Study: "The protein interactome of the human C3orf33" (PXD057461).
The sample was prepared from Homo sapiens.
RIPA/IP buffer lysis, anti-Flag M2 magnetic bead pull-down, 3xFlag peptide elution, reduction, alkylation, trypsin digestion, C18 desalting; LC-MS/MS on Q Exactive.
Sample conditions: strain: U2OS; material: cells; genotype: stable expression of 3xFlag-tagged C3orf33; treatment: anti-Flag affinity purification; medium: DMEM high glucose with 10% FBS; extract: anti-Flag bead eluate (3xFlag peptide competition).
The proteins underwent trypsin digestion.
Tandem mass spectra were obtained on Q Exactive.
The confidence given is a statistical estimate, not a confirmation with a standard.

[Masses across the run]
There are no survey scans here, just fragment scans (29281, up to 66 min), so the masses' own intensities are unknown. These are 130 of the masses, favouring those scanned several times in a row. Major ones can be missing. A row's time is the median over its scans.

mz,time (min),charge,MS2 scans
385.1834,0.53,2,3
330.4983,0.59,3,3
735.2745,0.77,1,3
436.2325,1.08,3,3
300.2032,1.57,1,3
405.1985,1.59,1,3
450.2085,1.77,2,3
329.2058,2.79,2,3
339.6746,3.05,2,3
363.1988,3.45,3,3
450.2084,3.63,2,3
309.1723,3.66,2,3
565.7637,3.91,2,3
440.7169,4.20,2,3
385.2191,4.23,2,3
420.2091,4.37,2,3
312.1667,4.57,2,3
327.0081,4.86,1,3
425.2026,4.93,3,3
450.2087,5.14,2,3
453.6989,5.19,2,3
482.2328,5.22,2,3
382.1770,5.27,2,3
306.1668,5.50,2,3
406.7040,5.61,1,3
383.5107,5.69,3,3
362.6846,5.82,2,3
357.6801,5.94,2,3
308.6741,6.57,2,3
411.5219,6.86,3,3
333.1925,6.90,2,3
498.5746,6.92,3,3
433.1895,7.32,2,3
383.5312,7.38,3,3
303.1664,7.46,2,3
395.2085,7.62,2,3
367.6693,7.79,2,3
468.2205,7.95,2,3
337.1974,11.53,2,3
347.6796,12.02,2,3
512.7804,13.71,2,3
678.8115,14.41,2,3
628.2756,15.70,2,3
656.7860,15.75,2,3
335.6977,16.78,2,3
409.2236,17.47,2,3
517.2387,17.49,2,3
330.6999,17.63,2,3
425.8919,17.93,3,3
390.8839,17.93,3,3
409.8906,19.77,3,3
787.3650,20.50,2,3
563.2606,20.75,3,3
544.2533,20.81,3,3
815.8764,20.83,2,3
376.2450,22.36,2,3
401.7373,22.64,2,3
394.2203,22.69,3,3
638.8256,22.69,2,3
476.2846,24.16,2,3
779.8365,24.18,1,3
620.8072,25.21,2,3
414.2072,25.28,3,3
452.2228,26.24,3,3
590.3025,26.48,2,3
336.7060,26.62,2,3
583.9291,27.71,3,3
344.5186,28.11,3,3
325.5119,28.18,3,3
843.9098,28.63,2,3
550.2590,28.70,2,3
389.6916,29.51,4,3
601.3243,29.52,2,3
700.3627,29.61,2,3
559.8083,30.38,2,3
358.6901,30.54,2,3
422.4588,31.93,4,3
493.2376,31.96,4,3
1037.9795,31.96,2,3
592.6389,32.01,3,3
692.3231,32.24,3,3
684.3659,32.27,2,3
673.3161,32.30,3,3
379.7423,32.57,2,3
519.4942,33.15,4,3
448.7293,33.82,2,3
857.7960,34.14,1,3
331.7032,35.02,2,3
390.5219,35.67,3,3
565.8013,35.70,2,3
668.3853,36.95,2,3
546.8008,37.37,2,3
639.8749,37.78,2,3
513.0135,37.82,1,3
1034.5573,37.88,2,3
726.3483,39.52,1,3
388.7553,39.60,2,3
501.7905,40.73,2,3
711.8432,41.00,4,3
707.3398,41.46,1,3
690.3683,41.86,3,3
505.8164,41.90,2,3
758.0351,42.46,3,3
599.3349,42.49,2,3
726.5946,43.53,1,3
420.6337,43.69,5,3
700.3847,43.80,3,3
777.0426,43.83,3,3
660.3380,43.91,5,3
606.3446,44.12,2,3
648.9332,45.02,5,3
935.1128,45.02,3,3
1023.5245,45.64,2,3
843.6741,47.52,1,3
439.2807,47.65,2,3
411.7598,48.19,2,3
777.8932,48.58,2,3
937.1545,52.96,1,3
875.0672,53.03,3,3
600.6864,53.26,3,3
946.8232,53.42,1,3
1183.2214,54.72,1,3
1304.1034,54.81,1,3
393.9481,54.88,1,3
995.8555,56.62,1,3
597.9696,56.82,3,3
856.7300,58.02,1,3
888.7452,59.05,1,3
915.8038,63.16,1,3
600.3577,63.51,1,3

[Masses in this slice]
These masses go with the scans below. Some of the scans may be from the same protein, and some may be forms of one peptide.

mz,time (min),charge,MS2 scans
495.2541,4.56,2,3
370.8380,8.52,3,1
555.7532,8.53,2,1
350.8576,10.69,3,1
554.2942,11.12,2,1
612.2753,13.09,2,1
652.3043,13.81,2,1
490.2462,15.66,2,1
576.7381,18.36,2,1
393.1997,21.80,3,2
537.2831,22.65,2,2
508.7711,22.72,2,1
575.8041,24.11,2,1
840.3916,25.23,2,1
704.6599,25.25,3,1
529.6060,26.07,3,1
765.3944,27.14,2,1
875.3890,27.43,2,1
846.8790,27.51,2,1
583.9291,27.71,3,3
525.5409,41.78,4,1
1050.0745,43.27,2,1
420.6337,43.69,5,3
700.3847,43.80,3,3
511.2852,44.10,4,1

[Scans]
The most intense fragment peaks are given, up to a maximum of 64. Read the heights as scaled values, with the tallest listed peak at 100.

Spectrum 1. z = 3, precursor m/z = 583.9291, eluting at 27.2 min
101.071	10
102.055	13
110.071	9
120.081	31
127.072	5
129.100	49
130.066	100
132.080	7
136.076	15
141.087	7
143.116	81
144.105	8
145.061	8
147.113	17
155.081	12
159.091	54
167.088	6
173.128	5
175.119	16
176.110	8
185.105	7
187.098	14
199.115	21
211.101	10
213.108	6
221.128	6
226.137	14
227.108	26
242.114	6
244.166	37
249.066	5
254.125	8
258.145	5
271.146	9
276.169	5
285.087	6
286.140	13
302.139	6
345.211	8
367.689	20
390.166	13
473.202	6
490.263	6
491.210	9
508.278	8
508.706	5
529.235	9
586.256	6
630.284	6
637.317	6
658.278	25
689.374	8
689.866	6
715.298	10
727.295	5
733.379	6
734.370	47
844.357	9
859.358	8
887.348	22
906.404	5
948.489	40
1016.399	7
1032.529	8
Peak labels: -
Shortlist: no confident match

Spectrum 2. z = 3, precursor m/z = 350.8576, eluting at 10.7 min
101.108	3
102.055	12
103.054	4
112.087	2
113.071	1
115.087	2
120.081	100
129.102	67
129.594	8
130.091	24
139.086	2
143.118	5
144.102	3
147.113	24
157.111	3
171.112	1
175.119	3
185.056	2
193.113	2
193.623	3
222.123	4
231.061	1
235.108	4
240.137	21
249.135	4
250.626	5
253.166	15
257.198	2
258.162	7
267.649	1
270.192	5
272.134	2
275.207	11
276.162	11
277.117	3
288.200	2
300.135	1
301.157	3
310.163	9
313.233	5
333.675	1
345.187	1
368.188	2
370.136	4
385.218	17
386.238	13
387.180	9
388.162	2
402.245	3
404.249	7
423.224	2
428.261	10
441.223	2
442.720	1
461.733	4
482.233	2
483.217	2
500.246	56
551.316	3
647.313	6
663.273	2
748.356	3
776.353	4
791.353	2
Peak labels: y1 147.113, y2 275.207, y3 404.249, y4 551.316, y4²⁺ 276.162, y5²⁺ 333.675, b2 270.192, b3 385.218, b3²⁺ 193.113, b4 500.246, b4²⁺ 250.626, b5 647.313, b6 776.353, y1-H2O 129.102, y2-H2O 257.198, y2-NH3²⁺ 129.594, y3-H2O 386.238, y3-H2O²⁺ 193.623, y4-NH3²⁺ 267.649, b2-NH3 253.166, b3-NH3 368.188, b4-H2O 482.233, b4-NH3 483.217, a6 748.356, internal DD 231.061, internal RD 272.134, internal FE 277.117, immonium K 101.108, immonium E 102.055, immonium R-NH3 112.087, immonium F 120.081
Shortlist:
  LRDDFEKK | high

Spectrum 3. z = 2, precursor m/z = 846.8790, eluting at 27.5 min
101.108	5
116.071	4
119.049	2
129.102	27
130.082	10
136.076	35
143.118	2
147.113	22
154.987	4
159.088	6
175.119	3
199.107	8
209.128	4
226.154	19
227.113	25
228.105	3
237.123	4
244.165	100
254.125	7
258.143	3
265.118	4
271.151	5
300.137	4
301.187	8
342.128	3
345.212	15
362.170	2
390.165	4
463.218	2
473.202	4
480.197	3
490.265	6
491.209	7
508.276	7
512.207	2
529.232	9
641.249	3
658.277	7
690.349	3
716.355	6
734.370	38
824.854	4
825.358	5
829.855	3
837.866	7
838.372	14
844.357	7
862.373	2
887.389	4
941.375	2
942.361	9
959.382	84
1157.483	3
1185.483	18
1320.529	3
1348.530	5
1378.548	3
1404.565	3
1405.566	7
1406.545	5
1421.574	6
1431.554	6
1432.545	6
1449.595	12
Peak labels: y1 147.113, y2 244.165, y3 345.212, y4 508.276, y6 734.370, b2 271.151, b4 529.232, b5 658.277, b6 844.357, b7 959.382, b7²⁺ 480.197, b9 1185.483, b10 1348.530, b11 1449.595, y1-H2O 129.102, y2-H2O 226.154, y4-H2O 490.265, y6-H2O 716.355, y11-NH3 1405.566, b2-NH3 254.125, b4-NH3 512.207, b5-NH3 641.249, b7-H2O 941.375, b7-NH3 942.361, a9 1157.483, prec-H2O²⁺ 837.866, internal TP 199.107, internal YT-CO 237.123, internal YT 265.118, internal DPE 342.128, internal YTP 362.170, internal PEY 390.165, internal PEYT 491.209, immonium K 101.108, immonium Y 136.076
Shortlist:
  NREEEWDPEYTPK | high

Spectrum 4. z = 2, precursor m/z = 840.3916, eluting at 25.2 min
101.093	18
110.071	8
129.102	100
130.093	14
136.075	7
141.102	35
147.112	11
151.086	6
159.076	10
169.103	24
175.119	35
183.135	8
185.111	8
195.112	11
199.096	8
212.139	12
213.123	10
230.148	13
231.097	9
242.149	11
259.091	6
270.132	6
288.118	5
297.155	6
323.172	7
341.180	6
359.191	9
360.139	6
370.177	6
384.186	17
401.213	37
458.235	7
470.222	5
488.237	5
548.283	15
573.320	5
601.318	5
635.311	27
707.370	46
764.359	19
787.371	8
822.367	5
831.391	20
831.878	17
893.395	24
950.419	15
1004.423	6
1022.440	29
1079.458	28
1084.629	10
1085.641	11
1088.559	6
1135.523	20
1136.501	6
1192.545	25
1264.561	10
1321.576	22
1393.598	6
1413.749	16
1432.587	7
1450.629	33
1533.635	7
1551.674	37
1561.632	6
Peak labels: y1 175.119, y3 401.213, y4 548.283, y5 635.311, y6 764.359, y7 893.395, y8 1079.458, y9 1192.545, y10 1321.576, y11 1450.629, y12 1551.674, b2 230.148, b3 359.191, b4 488.237, b5 601.318, b6 787.371, y3-NH3 384.186, b2-H2O 212.139, b2-NH3 213.123, b3-H2O 341.180, b4-H2O 470.222, a5 573.320, prec-H2O²⁺ 831.391, prec-NH3²⁺ 831.878, internal TE 231.097, internal EE 259.091, internal TEE 360.139
Shortlist:
  KTEELE[Carbamidomethyl]EESFPER | low
  KTEELEE[Carbamidomethyl]ESFPER | very low

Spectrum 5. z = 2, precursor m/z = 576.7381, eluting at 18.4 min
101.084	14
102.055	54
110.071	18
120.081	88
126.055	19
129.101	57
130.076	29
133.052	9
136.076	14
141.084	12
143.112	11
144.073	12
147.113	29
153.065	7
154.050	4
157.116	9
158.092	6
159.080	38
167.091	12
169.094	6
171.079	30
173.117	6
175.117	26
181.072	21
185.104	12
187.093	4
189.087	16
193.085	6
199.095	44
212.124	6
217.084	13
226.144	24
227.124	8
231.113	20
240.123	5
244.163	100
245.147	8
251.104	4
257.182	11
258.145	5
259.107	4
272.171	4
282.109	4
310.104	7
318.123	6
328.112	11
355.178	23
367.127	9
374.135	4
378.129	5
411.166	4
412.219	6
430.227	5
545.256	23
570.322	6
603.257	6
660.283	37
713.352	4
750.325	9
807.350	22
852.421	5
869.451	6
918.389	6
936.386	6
Peak labels: y1 147.113, y2 244.163, y3 430.227, y4 545.256, y5 660.283, y6 807.350, y7 936.386, b2 217.084, y1-H2O 129.101, y3-H2O 412.219, y7-H2O 918.389, b3-H2O 328.112, a1 102.055, a2 189.087, internal FDD 378.129, immonium F 120.081
Shortlist:
  ESEFDDE[Carbamidomethyl]PK | medium

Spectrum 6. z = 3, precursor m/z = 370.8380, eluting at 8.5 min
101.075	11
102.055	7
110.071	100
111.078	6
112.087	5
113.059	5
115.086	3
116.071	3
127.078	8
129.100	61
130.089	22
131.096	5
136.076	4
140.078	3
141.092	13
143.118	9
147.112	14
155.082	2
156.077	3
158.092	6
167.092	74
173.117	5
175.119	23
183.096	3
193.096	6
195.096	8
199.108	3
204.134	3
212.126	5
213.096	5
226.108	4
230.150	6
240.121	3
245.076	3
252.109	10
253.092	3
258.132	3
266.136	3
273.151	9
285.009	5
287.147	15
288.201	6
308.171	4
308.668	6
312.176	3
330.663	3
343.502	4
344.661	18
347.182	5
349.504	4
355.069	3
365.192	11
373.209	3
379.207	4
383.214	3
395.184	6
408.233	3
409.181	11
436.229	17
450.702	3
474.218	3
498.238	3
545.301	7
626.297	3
Peak labels: y1 147.112, b2 252.109, b3 365.192, b4 436.229, b5²⁺ 287.147, b6²⁺ 344.661, b7²⁺ 409.181, y1-H2O 129.100, y2-CH4SO 230.150, y4-CH4SO 474.218, b3-H2O 347.182, a1 167.092, a4 408.233, prec-CH4SO³⁺ 349.504, internal DE 245.076, internal HD 253.092, internal GLAH 379.207, immonium E 102.055, immonium H 110.071
Shortlist:
  H[Carbamidomethyl]GLAHDEM[Oxidation]K | very low
  [Carbamidomethyl]-HGLAHDEM[Oxidation]K | very low

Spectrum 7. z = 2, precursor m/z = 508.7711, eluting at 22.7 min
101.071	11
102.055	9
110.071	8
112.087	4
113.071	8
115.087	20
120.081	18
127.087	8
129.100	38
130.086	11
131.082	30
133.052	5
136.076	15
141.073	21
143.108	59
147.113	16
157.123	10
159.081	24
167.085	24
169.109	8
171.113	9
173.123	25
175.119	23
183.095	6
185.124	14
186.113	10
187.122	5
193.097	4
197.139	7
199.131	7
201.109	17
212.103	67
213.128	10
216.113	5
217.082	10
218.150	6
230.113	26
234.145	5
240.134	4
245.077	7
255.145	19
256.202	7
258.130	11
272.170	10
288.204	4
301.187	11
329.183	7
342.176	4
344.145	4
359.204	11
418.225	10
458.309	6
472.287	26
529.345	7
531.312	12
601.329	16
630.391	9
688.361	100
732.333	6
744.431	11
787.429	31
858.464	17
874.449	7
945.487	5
Peak labels: y1 175.119, y2 272.170, y3 359.204, y4 472.287, y5 601.329, y6 688.361, y7 787.429, y8 858.464, b3 230.113, b4 329.183, y2-NH3 255.145, y3-NH3 342.176, b3-H2O 212.103, a2 131.082, a4 301.187, internal AV 171.113, internal SE 217.082, immonium E 102.055, immonium R-NH3 112.087
Shortlist:
  ASAVSELSPR | high

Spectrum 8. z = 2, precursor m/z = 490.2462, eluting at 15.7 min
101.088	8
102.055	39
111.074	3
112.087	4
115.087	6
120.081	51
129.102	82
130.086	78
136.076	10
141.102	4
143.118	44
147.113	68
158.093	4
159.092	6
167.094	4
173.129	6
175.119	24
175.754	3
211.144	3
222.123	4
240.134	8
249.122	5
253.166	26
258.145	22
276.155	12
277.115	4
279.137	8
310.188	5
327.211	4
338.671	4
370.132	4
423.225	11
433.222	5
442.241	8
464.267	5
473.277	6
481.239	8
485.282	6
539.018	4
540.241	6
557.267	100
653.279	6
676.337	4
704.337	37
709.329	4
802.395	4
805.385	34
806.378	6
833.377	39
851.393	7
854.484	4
Peak labels: y1 147.113, y2 276.155, y3 423.225, y5 653.279, b2 327.211, b3 442.241, b4 557.267, b4²⁺ 279.137, b5 704.337, b6 833.377, y1-H2O 129.102, y1-NH3 130.086, y2-H2O 258.145, b2-NH3 310.188, b4-NH3 540.241, a1 143.118, a5 676.337, a6 805.385, prec-H2O²⁺ 481.239, immonium E 102.055, immonium R-NH3 112.087, immonium F 120.081
Shortlist:
  [Carbamidomethyl]-LRDDFEK | low

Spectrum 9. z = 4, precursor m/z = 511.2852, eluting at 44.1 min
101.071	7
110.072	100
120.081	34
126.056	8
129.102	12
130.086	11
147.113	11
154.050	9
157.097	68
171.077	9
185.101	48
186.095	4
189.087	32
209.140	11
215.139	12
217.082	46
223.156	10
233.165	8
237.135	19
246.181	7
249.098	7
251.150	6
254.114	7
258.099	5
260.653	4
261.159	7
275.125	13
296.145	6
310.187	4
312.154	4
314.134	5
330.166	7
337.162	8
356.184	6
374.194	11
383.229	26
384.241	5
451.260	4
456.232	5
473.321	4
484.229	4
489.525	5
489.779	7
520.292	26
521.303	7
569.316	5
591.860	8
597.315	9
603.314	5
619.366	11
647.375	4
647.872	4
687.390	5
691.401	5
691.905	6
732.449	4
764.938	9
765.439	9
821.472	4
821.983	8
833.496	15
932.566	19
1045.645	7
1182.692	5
Peak labels: y1 147.113, y2 246.181, y4 520.292, y4²⁺ 260.653, y5 619.366, y5²⁺ 310.187, y6 732.449, y7 833.496, y8 932.566, y9 1045.645, y10²⁺ 591.860, y12²⁺ 691.401, y13²⁺ 764.938, y14²⁺ 821.472, y17⁴⁺ 489.525, y1-H2O 129.102, y1-NH3 130.086, y11-NH3²⁺ 647.375, b3-H2O 254.114, a2 157.097, internal SE-CO 189.087, internal VH-CO 209.140, internal TI 215.139, internal SE 217.082, internal HI-CO 223.156, internal LF-CO 233.165, internal VH 237.135, internal HI 251.150, internal LF 261.159, internal HH 275.125, internal SEL-H2O 312.154, internal PSE 314.134, internal SEL 330.166, internal AQH 337.162, internal VHH 374.194, internal FAQH 484.229, immonium Q 101.071, immonium H 110.072, immonium F 120.081, y17⁴⁺+i 489.779, y11-NH3²⁺+i 647.872, y12²⁺+i 691.905, y13²⁺+i 765.439
Shortlist:
  SPSELFAQHIVTIVHHVK | high

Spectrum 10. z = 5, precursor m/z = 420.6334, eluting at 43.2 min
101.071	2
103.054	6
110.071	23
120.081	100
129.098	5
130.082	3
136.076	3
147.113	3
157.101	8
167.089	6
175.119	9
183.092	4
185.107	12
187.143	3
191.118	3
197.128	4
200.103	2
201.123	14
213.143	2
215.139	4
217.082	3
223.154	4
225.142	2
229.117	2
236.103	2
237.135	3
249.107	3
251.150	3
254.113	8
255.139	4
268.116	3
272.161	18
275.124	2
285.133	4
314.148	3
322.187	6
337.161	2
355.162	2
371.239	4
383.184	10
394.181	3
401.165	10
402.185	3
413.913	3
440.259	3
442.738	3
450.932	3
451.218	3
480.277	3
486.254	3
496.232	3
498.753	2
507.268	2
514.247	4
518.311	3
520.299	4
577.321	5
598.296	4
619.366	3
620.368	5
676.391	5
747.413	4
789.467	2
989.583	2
Relative to scan 9, the neutral mass is about 57.02 Da heavier. Shared peaks include that scan's y1. Shifted by that mass, divided by the ion's charge: scan 9's y4 to 577.321, y5 to 676.391, y6 to 789.467, y8 to 989.583, y10²⁺ to 620.368.
Peak labels: y1 147.113, y3 440.259, y4 577.321, y5 676.391, y6 789.467, y8 989.583, y10²⁺ 620.368, y10³⁺ 413.913, y12³⁺ 480.277, b4 401.165, b5 514.247, b3-H2O 254.113, b5-H2O 496.232, a5 486.254, internal TI-CO 187.143, internal TI-H2O 197.128, internal AQ 200.103, internal VT 201.123, internal TI 215.139, internal SE 217.082, internal HI-CO 223.154, internal VH 237.135, internal HI 251.150, internal AQH 337.161, immonium Q 101.071, immonium H 110.071, immonium F 120.081
Shortlist:
  SPSELFAQHIVTIVHH[Carbamidomethyl]VK | medium

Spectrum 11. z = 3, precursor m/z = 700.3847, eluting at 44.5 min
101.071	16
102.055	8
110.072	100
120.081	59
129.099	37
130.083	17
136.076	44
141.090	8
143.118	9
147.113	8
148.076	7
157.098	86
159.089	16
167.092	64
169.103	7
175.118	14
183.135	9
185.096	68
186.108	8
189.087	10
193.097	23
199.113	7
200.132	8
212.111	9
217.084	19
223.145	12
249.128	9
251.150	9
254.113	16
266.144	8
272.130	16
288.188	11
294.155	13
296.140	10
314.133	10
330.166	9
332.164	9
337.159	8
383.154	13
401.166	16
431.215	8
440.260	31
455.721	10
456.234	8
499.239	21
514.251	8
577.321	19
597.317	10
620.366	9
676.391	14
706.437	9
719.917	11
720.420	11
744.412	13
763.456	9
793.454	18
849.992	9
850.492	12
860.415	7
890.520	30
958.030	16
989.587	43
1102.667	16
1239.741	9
Against scan 9, this peptide measures about 57.02 Da heavier. Recurring here: that scan's y1. Moved by the same mass: that scan's y4 to 577.321, y5 to 676.391, y7 to 890.520, y8 to 989.587, y9 to 1102.667.
Peak labels: y1 147.113, y3 440.260, y4 577.321, y5 676.391, y7 890.520, y8 989.587, y9 1102.667, y10 1239.741, y10²⁺ 620.366, y12²⁺ 719.917, y13²⁺ 793.454, y14²⁺ 849.992, y16²⁺ 958.030, b4 401.166, b5 514.251, b8 860.415, b9²⁺ 499.239, b3-H2O 254.113, b4-H2O 383.154, a2 157.098, internal SE-CO 189.087, internal SE 217.084, internal HI 251.150, internal H[Carbamidomethyl]V 294.155, internal PSE 314.133, internal SEL 330.166, internal AQH 337.159, internal VHH[Carbamidomethyl] 431.215, immonium Q 101.071, immonium E 102.055, immonium H 110.072, immonium F 120.081, y12²⁺+i 720.420, y14²⁺+i 850.492
Shortlist:
  SPSELFAQHIVTIVHH[Carbamidomethyl]VK | medium

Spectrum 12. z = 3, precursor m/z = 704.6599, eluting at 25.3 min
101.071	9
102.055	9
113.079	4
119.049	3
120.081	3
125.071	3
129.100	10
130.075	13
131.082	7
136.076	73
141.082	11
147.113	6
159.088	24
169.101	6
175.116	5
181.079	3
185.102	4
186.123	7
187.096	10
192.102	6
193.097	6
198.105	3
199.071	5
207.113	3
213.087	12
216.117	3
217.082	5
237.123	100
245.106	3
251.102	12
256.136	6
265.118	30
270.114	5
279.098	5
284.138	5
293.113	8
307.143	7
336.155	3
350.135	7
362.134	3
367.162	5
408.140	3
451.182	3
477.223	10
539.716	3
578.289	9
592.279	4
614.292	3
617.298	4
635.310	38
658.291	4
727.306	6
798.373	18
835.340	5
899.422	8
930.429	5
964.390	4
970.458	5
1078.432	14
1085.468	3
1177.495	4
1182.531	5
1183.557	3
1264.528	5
Peak labels: y1 175.116, y6 578.289, y7 635.310, y8 798.373, y9 899.422, y10 970.458, y12 1182.531, b8 930.429, y7-H2O 617.298, y10-NH3²⁺ 477.223, a1 101.071, internal ATY 336.155, internal DATY 451.182, immonium E 102.055, immonium Y 136.076
Shortlist:
  [Carbamidomethyl]-ASESSKPWPDATYGTGSASR | very low

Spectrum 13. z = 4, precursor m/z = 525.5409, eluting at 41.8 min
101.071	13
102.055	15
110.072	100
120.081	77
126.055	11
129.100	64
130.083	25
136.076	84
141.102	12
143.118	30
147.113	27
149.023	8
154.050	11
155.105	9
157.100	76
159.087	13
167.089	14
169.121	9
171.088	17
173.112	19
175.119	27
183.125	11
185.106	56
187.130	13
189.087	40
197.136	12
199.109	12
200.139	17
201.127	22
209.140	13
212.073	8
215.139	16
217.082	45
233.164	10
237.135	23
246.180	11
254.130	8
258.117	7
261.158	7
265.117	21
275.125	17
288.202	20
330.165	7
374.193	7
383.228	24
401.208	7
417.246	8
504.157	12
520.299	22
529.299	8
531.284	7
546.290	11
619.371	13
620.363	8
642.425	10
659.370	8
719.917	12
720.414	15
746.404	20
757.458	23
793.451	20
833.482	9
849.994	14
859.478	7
Compared with scan 9, this peptide measures about 57.02 Da heavier. Recurring here: scan 9's y1, y2, y4 and y5. Moved by the same mass, divided by the ion's charge: scan 9's y10²⁺ to 620.363, y12²⁺ to 719.917, y13²⁺ to 793.451, y14²⁺ to 849.994.
Peak labels: y1 147.113, y2 246.180, y4 520.299, y5 619.371, y10²⁺ 620.363, y12²⁺ 719.917, y13²⁺ 793.451, y13³⁺ 529.299, y14²⁺ 849.994, internal SEL 330.165, internal VHH 374.193, immonium Q 101.071, immonium E 102.055, immonium H 110.072, immonium F 120.081, y12²⁺+i 720.414
Shortlist:
  SPSELFAQH[Carbamidomethyl]IVTIVHHVK | medium

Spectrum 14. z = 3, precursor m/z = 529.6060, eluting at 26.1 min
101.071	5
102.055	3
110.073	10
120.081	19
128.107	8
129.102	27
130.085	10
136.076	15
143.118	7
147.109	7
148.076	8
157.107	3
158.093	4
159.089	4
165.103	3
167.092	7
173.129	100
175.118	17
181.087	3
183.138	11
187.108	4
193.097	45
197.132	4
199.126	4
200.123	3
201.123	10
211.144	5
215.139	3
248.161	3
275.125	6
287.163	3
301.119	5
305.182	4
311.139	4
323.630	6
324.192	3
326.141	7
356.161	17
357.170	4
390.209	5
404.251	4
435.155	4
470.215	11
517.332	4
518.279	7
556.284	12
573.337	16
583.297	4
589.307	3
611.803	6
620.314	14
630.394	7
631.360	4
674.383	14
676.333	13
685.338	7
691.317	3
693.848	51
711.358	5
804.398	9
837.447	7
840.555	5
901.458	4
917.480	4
Peak labels: y1 175.118, y3 390.209, y5 589.307, y6 676.333, y7 804.398, y8 917.480, y9²⁺ 556.284, y10²⁺ 620.314, y11²⁺ 693.848, b2 201.123, y1-H2O 157.107, y1-NH3 158.093, y10-NH3²⁺ 611.803, y11-NH3²⁺ 685.338, a2 173.129, internal FQH[Carbamidomethyl] 470.215, internal IFQH[Carbamidomethyl] 583.297, immonium Q 101.071, immonium H 110.073, immonium F 120.081
Shortlist:
  SIFQH[Carbamidomethyl]IQSAQSQR | fairly high

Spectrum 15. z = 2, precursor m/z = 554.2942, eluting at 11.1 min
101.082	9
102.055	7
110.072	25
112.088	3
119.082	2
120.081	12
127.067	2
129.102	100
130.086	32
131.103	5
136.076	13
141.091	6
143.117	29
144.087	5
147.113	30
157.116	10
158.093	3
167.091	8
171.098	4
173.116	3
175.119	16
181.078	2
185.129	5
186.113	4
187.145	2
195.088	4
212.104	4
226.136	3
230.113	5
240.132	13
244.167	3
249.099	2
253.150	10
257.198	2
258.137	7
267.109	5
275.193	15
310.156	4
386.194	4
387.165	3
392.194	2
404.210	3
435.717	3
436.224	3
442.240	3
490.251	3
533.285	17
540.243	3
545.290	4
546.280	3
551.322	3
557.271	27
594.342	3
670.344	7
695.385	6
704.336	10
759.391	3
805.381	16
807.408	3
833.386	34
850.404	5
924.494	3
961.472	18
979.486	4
Relative to scan 2, the neutral mass is about 57.02 Da heavier. Shared peaks include that scan's y1 and y4. Shifted by that mass: scan 2's b3 to 442.240, b4 to 557.271, b5 to 704.336, b6 to 833.386.
Peak labels: y1 147.113, y4 551.322, b3 442.240, b4 557.271, b5 704.336, b6 833.386, b7 961.472, y1-H2O 129.102, y1-NH3 130.086, y2-H2O 257.198, b4-NH3 540.243, a1 143.117, a6 805.381, prec-H2O²⁺ 545.290, internal RDD 387.165, immonium E 102.055, immonium R-NH3 112.088, immonium F 120.081
Shortlist:
  [Carbamidomethyl]-LRDDFEKK | low
  LRD[Carbamidomethyl]DFEKK | very low

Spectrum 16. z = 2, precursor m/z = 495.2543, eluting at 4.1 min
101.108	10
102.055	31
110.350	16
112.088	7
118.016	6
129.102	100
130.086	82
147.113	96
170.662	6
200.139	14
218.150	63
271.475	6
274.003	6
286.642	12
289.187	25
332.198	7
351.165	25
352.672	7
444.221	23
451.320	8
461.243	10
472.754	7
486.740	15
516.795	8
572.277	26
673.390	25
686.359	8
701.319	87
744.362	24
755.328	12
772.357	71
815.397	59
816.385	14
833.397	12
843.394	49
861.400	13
Peak labels: y1 147.113, y2 218.150, y3 289.187, y8 833.397, b4 444.221, b5 572.277, b5²⁺ 286.642, b6 701.319, b6²⁺ 351.165, b7 772.357, b8 843.394, y1-H2O 129.102, y1-NH3 130.086, y2-H2O 200.139, b7-NH3 755.328, a7 744.362, a8 815.397, prec-NH3²⁺ 486.740, immonium K 101.108, immonium E 102.055, immonium R-NH3 112.088
Shortlist:
  RGTEQEAAK | high

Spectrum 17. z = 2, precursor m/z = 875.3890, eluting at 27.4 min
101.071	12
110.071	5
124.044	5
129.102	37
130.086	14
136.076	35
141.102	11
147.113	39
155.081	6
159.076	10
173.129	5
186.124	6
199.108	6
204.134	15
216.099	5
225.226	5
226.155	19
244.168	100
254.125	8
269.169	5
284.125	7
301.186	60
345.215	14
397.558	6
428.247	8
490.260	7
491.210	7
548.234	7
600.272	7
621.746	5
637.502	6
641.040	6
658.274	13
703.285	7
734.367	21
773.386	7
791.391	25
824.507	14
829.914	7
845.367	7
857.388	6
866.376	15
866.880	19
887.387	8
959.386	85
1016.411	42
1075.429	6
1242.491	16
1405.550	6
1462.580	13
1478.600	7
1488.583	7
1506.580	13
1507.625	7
Relative to scan 3, the neutral mass is about 57.02 Da heavier. Recurring here: that scan's b5, b7, y1, y2 and y3. Shifted by that mass: that scan's b9 to 1242.491, b10 to 1405.550, y6 to 791.391.
Peak labels: y1 147.113, y2 244.168, y3 345.215, y6 791.391, b5 658.274, b7 959.386, b9 1242.491, b9²⁺ 621.746, b10 1405.550, b10²⁺ 703.285, y1-H2O 129.102, y1-NH3 130.086, y2-H2O 226.155, y4-H2O 490.260, y6-H2O 773.386, y11-NH3 1462.580, b2-NH3 254.125, b11-H2O 1488.583, prec-H2O²⁺ 866.376, prec-NH3²⁺ 866.880, internal TP 199.108, internal PE[Carbamidomethyl] 284.125, internal PE[Carbamidomethyl]YT 548.234, immonium Y 136.076
Shortlist:
  NREEEWDPE[Carbamidomethyl]YTPK | medium

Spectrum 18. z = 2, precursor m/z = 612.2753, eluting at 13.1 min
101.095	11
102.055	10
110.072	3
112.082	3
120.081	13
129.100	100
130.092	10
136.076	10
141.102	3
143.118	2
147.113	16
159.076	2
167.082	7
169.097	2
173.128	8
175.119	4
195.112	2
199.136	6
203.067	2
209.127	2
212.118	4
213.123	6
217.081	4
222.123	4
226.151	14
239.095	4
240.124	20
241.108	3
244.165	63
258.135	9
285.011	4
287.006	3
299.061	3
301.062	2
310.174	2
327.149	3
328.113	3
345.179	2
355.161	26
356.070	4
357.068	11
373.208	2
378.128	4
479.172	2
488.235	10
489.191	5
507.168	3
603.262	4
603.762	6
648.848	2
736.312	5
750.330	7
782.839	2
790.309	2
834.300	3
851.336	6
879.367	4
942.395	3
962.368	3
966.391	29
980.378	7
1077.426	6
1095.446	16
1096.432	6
Peak labels: y1 147.113, y2 244.165, y3 373.208, y4 488.235, y5 603.262, y6 750.330, y7 879.367, y9 1095.446, b3 345.179, b6 736.312, b7 851.336, b8 980.378, b9 1077.426, b8-H2O 962.368, prec-NH3²⁺ 603.762, internal FDD 378.128, internal EFDD 507.168, immonium E 102.055, immonium F 120.081
Shortlist:
  KESEFDDEPK | high

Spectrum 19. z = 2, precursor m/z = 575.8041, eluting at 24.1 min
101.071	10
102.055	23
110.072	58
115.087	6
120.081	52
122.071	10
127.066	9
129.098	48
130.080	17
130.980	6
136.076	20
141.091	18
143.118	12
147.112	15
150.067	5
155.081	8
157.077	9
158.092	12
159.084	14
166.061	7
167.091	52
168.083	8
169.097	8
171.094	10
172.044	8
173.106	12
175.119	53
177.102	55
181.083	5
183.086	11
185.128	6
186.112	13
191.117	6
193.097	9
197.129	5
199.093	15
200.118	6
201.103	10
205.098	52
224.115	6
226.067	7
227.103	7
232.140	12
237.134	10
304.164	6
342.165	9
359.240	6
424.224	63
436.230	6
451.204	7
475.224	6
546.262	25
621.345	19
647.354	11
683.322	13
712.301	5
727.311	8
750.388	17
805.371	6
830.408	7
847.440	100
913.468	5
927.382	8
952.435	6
Peak labels: y1 175.119, y3 436.230, y4 621.345, y5 750.388, y6 847.440, y6²⁺ 424.224, b2 205.098, b3 304.164, y1-NH3 158.092, y6-NH3 830.408, a2 177.102, internal VP 197.129, internal PE 227.103, immonium E 102.055, immonium F 120.081
Shortlist:
  GFVPEK[Carbamidomethyl]NFR | medium

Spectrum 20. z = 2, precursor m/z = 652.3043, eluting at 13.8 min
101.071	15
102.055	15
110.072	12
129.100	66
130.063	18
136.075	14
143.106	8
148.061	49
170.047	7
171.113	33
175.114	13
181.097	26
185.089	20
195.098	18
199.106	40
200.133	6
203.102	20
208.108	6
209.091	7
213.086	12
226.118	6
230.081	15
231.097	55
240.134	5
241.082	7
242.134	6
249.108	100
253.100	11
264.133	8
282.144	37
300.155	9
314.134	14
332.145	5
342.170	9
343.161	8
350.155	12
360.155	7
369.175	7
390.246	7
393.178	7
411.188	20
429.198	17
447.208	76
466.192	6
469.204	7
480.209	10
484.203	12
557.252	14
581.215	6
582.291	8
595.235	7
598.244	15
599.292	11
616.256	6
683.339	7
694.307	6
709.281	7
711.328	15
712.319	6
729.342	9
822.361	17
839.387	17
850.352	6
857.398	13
Peak labels: y1 148.061, y2 249.108, y3 350.155, y4 447.208, b5 616.256, b6 729.342, b7 857.398, y3-H2O 332.145, y4-H2O 429.198, y5-H2O 557.252, b2-H2O 241.082, b3-H2O 369.175, b4-H2O 484.203, b5-H2O 598.244, b6-H2O 711.328, b6-NH3 712.319, b7-H2O 839.387, a1 102.055, a2 231.097, internal PT-CO 171.113, internal PT-H2O 181.097, internal PT 199.106, internal TT 203.102, internal QP 226.118, internal PTT-H2O 282.144, internal PTT 300.155, internal DNI 343.161, immonium Q 101.071
Shortlist:
  EEKDNIQPTTE | high

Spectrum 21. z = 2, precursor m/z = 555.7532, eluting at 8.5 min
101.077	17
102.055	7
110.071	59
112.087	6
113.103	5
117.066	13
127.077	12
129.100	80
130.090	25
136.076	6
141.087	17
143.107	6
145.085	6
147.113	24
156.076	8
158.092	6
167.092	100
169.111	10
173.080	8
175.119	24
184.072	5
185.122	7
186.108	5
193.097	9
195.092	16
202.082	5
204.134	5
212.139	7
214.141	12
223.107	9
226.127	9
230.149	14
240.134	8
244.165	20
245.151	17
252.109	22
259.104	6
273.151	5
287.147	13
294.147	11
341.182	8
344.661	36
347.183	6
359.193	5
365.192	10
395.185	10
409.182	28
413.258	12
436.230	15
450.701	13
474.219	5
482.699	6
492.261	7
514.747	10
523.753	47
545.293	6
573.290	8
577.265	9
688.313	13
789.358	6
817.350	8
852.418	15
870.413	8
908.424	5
Peak labels: y1 147.113, y2 294.147, b2 252.109, b3 365.192, b4 436.230, b5 573.290, b5²⁺ 287.147, b6 688.313, b6²⁺ 344.661, b7 817.350, b7²⁺ 409.182, b8²⁺ 482.699, y2-CH4SO 230.149, y3-CH4SO 359.193, y4-CH4SO 474.219, y8-CH4SO 852.418, b3-H2O 347.183, a1 167.092, a5 545.293, a7 789.358, prec-CH4SO²⁺ 523.753, immonium E 102.055, immonium H 110.071
Shortlist:
  H[Carbamidomethyl]GLAHDEM[Oxidation]K | low
  [Carbamidomethyl]-HGLAHDEM[Oxidation]K | very low

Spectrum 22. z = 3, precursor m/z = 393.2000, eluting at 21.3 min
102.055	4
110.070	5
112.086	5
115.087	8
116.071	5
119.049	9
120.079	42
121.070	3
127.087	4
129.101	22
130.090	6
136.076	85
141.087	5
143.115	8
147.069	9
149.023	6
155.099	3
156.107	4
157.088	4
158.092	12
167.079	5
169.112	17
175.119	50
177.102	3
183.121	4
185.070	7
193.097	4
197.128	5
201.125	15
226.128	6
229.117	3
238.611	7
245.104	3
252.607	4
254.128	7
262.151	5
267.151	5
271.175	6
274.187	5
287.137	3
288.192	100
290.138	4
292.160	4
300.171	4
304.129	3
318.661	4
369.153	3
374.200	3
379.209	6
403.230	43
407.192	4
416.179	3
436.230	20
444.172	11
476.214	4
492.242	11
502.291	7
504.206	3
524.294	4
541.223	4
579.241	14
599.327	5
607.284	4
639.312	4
Peak labels: y1 175.119, y3 403.230, b3 407.192, b4 579.241, y1-NH3 158.092, y2-NH3 271.175, internal KDD[Carbamidomethyl] 416.179, immonium R-NH3 112.086, immonium Y 136.076
Shortlist:
  YKDD[Carbamidomethyl]PVDLR | low
  [Carbamidomethyl]-YKDDPVDLR | very low

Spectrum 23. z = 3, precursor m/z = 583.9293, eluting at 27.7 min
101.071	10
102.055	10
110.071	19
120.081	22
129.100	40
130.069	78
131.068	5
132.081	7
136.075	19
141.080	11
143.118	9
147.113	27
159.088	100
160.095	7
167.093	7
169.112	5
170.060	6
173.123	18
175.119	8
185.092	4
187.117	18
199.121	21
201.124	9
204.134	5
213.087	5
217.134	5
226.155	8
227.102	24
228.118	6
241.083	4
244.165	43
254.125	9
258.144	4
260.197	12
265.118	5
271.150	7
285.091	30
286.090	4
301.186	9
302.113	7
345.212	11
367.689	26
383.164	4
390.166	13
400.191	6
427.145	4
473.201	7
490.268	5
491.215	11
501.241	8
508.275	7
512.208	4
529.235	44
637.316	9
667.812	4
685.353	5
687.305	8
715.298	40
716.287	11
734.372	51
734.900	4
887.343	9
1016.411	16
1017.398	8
Compared with scan 3, the neutral mass is about 57.02 Da heavier. The peaks in common include that scan's b2, b4, y1, y2, y3, y4 and y6. Moved by the same mass: scan 3's b5 to 715.298, b7 to 1016.411.
Peak labels: y1 147.113, y2 244.165, y3 345.212, y4 508.275, y5 637.316, y6 734.372, y6²⁺ 367.689, b2 271.150, b3 400.191, b4 529.235, b4²⁺ 265.118, b5 715.298, b7 1016.411, y1-H2O 129.100, y2-H2O 226.155, y4-H2O 490.268, b2-NH3 254.125, b3-NH3 383.164, b4-NH3 512.208, a4 501.241, a5 687.305, internal PEY 390.166, internal PEYT 491.215, immonium E 102.055, immonium Y 136.075
Shortlist:
  NREEE[Carbamidomethyl]WDPEYTPK | fairly high

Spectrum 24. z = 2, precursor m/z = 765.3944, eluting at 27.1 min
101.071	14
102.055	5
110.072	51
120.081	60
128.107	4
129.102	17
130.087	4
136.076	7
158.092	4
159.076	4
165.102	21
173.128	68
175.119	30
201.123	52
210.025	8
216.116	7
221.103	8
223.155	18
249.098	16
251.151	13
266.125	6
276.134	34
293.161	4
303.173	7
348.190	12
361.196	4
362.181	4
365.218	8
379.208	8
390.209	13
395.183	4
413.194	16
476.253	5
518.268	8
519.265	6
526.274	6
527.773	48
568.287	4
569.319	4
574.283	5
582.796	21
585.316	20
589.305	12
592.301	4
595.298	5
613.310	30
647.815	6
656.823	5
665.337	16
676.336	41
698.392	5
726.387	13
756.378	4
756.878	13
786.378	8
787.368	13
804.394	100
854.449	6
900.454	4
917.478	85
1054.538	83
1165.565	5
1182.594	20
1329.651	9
Compared with scan 14, this peptide measures about 57.02 Da lighter. The peaks in common include scan 14's b2, y1, y3, y5, y6, y7 and y8. Moved by the same mass, divided by the ion's charge: scan 14's y9²⁺ to 527.773, y11²⁺ to 665.337.
Peak labels: y1 175.119, y3 390.209, y4 518.268, y5 589.305, y6 676.336, y7 804.394, y8 917.478, y9 1054.538, y9²⁺ 527.773, y10 1182.594, y11 1329.651, y11²⁺ 665.337, b2 201.123, b3 348.190, b4 476.253, b5 613.310, b6 726.387, b7 854.449, y1-NH3 158.092, y7-H2O 786.378, y7-NH3 787.368, y8-NH3 900.454, y9-NH3²⁺ 519.265, y10-NH3 1165.565, y10-H2O²⁺ 582.796, y11-NH3²⁺ 656.823, b5-H2O 595.298, a2 173.128, a5 585.316, a6 698.392, prec-NH3²⁺ 756.878, internal SA 159.076, internal HI-CO 223.155, internal HI 251.151, internal QH 266.125, internal FQ 276.134, internal QHI 379.208, internal FQH 413.194, internal IFQH 526.274, immonium Q 101.071, immonium H 110.072, immonium F 120.081
Shortlist:
  SIFQHIQSAQSQR | high

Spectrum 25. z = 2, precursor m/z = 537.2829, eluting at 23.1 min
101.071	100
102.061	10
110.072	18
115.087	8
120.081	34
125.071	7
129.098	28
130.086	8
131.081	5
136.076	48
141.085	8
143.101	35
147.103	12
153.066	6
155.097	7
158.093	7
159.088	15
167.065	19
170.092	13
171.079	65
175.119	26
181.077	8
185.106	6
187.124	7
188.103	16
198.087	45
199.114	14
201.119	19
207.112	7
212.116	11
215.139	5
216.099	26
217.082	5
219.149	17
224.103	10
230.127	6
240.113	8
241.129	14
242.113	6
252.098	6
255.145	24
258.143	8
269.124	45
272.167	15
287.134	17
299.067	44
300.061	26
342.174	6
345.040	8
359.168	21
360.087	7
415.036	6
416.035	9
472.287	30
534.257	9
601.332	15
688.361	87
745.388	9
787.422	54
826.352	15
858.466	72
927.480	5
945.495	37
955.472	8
Against scan 7, this peptide measures about 57.02 Da heavier. Recurring here: scan 7's y1, y2, y4, y5, y6, y7 and y8. Moved by the same mass: that scan's b3 to 287.134.
Peak labels: y1 175.119, y2 272.167, y4 472.287, y5 601.332, y6 688.361, y7 787.422, y8 858.466, y9 945.495, b2 216.099, b3 287.134, y1-NH3 158.093, y2-NH3 255.145, y3-NH3 342.174, y9-H2O 927.480, b2-H2O 198.087, b3-H2O 269.124, a1 101.071, a2 188.103, internal SE 217.082, internal SAV 258.143
Shortlist:
  [Carbamidomethyl]-ASAVSELSPR | fairly high

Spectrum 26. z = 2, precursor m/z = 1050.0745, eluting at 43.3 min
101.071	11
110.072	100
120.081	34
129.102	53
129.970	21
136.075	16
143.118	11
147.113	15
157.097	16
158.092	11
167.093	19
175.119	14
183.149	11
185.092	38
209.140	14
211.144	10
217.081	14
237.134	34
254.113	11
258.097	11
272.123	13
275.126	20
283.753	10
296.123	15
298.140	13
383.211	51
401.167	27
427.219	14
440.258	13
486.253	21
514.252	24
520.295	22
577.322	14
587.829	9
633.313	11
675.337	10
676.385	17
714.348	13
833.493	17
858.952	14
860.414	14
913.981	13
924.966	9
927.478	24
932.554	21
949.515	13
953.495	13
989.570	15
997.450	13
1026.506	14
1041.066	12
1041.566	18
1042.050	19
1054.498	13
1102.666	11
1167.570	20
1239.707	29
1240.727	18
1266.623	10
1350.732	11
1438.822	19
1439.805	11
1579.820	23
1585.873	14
Peak labels: y1 147.113, y4 520.295, y7 833.493, y8 932.554, y10 1239.707, y12 1438.822, y13 1585.873, b2 185.092, b3 272.123, b4 401.167, b5 514.252, b8 860.414, b9 1054.498, b10 1167.570, b11 1266.623, b14 1579.820, b15²⁺ 858.952, b16²⁺ 927.478, y1-H2O 129.102, y11-NH3 1350.732, y16-NH3²⁺ 949.515, b3-H2O 254.113, b7-H2O 714.348, b12-H2O²⁺ 675.337, a2 157.097, a5 486.253, prec-H2O²⁺ 1041.066, prec-NH3²⁺ 1041.566, internal VH-CO 209.140, internal SE 217.081, internal VH 237.134, internal HH 275.126, internal PSEL 427.219, immonium Q 101.071, immonium H 110.072, immonium F 120.081
Shortlist:
  SPSELFAQH[Carbamidomethyl]IVTIVHHVK | low
  SPSELFAQHIVTIVHH[Carbamidomethyl]VK | very low

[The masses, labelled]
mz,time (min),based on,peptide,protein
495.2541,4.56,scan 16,RGTEQEAAK,THRAP3
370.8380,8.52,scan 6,H[Carbamidomethyl]GLAHDEM[Oxidation]K (only a guess),"THRAP3, if the peptide is right"
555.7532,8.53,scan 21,H[Carbamidomethyl]GLAHDEM[Oxidation]K (uncertain),"THRAP3, if the peptide is right"
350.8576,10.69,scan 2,LRDDFEKK,THRAP3
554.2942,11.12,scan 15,[Carbamidomethyl]-LRDDFEKK (uncertain),"THRAP3, if the peptide is right"
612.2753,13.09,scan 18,KESEFDDEPK,THRAP3
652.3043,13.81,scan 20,EEKDNIQPTTE,THRAP3
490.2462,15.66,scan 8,[Carbamidomethyl]-LRDDFEK (uncertain),"THRAP3, if the peptide is right"
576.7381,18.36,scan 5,ESEFDDE[Carbamidomethyl]PK (uncertain),"THRAP3, if the peptide is right"
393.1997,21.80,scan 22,YKDD[Carbamidomethyl]PVDLR (only a guess),"THRAP3, if the peptide is right"
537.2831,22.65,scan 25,[Carbamidomethyl]-ASAVSELSPR,THRAP3
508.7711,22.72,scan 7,ASAVSELSPR,THRAP3
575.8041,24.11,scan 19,GFVPEK[Carbamidomethyl]NFR (uncertain),"THRAP3, if the peptide is right"
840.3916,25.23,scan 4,KTEELE[Carbamidomethyl]EESFPER (uncertain),"THRAP3, if the peptide is right"
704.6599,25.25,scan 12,[Carbamidomethyl]-ASESSKPWPDATYGTGSASR (only a guess),"THRAP3, if the peptide is right"
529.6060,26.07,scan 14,SIFQH[Carbamidomethyl]IQSAQSQR,THRAP3
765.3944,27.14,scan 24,SIFQHIQSAQSQR,THRAP3
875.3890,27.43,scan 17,NREEEWDPE[Carbamidomethyl]YTPK (uncertain),"THRAP3, if the peptide is right"
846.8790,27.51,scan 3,NREEEWDPEYTPK,THRAP3
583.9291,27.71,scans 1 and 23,NREEE[Carbamidomethyl]WDPEYTPK,THRAP3
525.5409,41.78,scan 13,SPSELFAQH[Carbamidomethyl]IVTIVHHVK (uncertain),"THRAP3, if the peptide is right"
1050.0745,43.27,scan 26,SPSELFAQH[Carbamidomethyl]IVTIVHHVK (only a guess),"THRAP3, if the peptide is right"
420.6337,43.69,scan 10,SPSELFAQHIVTIVHH[Carbamidomethyl]VK (uncertain),"THRAP3, if the peptide is right"
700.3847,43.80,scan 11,SPSELFAQHIVTIVHH[Carbamidomethyl]VK (uncertain),"THRAP3, if the peptide is right"
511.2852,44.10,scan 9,SPSELFAQHIVTIVHHVK,THRAP3

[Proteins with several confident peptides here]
- Scans 2, 3, 7, 9, 14, 16, 18, 20, 23, 24 and 25: 8 peptides of Thyroid hormone receptor-associated protein 3 (THRAP3, Q9Y2W1). These scans cover residues 236-245, 414-421, 442-451, 609-639, 660-668, 864-876 and 945-955 of its 955 residues. Scans 4, 5, 6, 8, 10, 11, 12, 13, 15, 17, 19, 21, 22 and 26 may belong here too.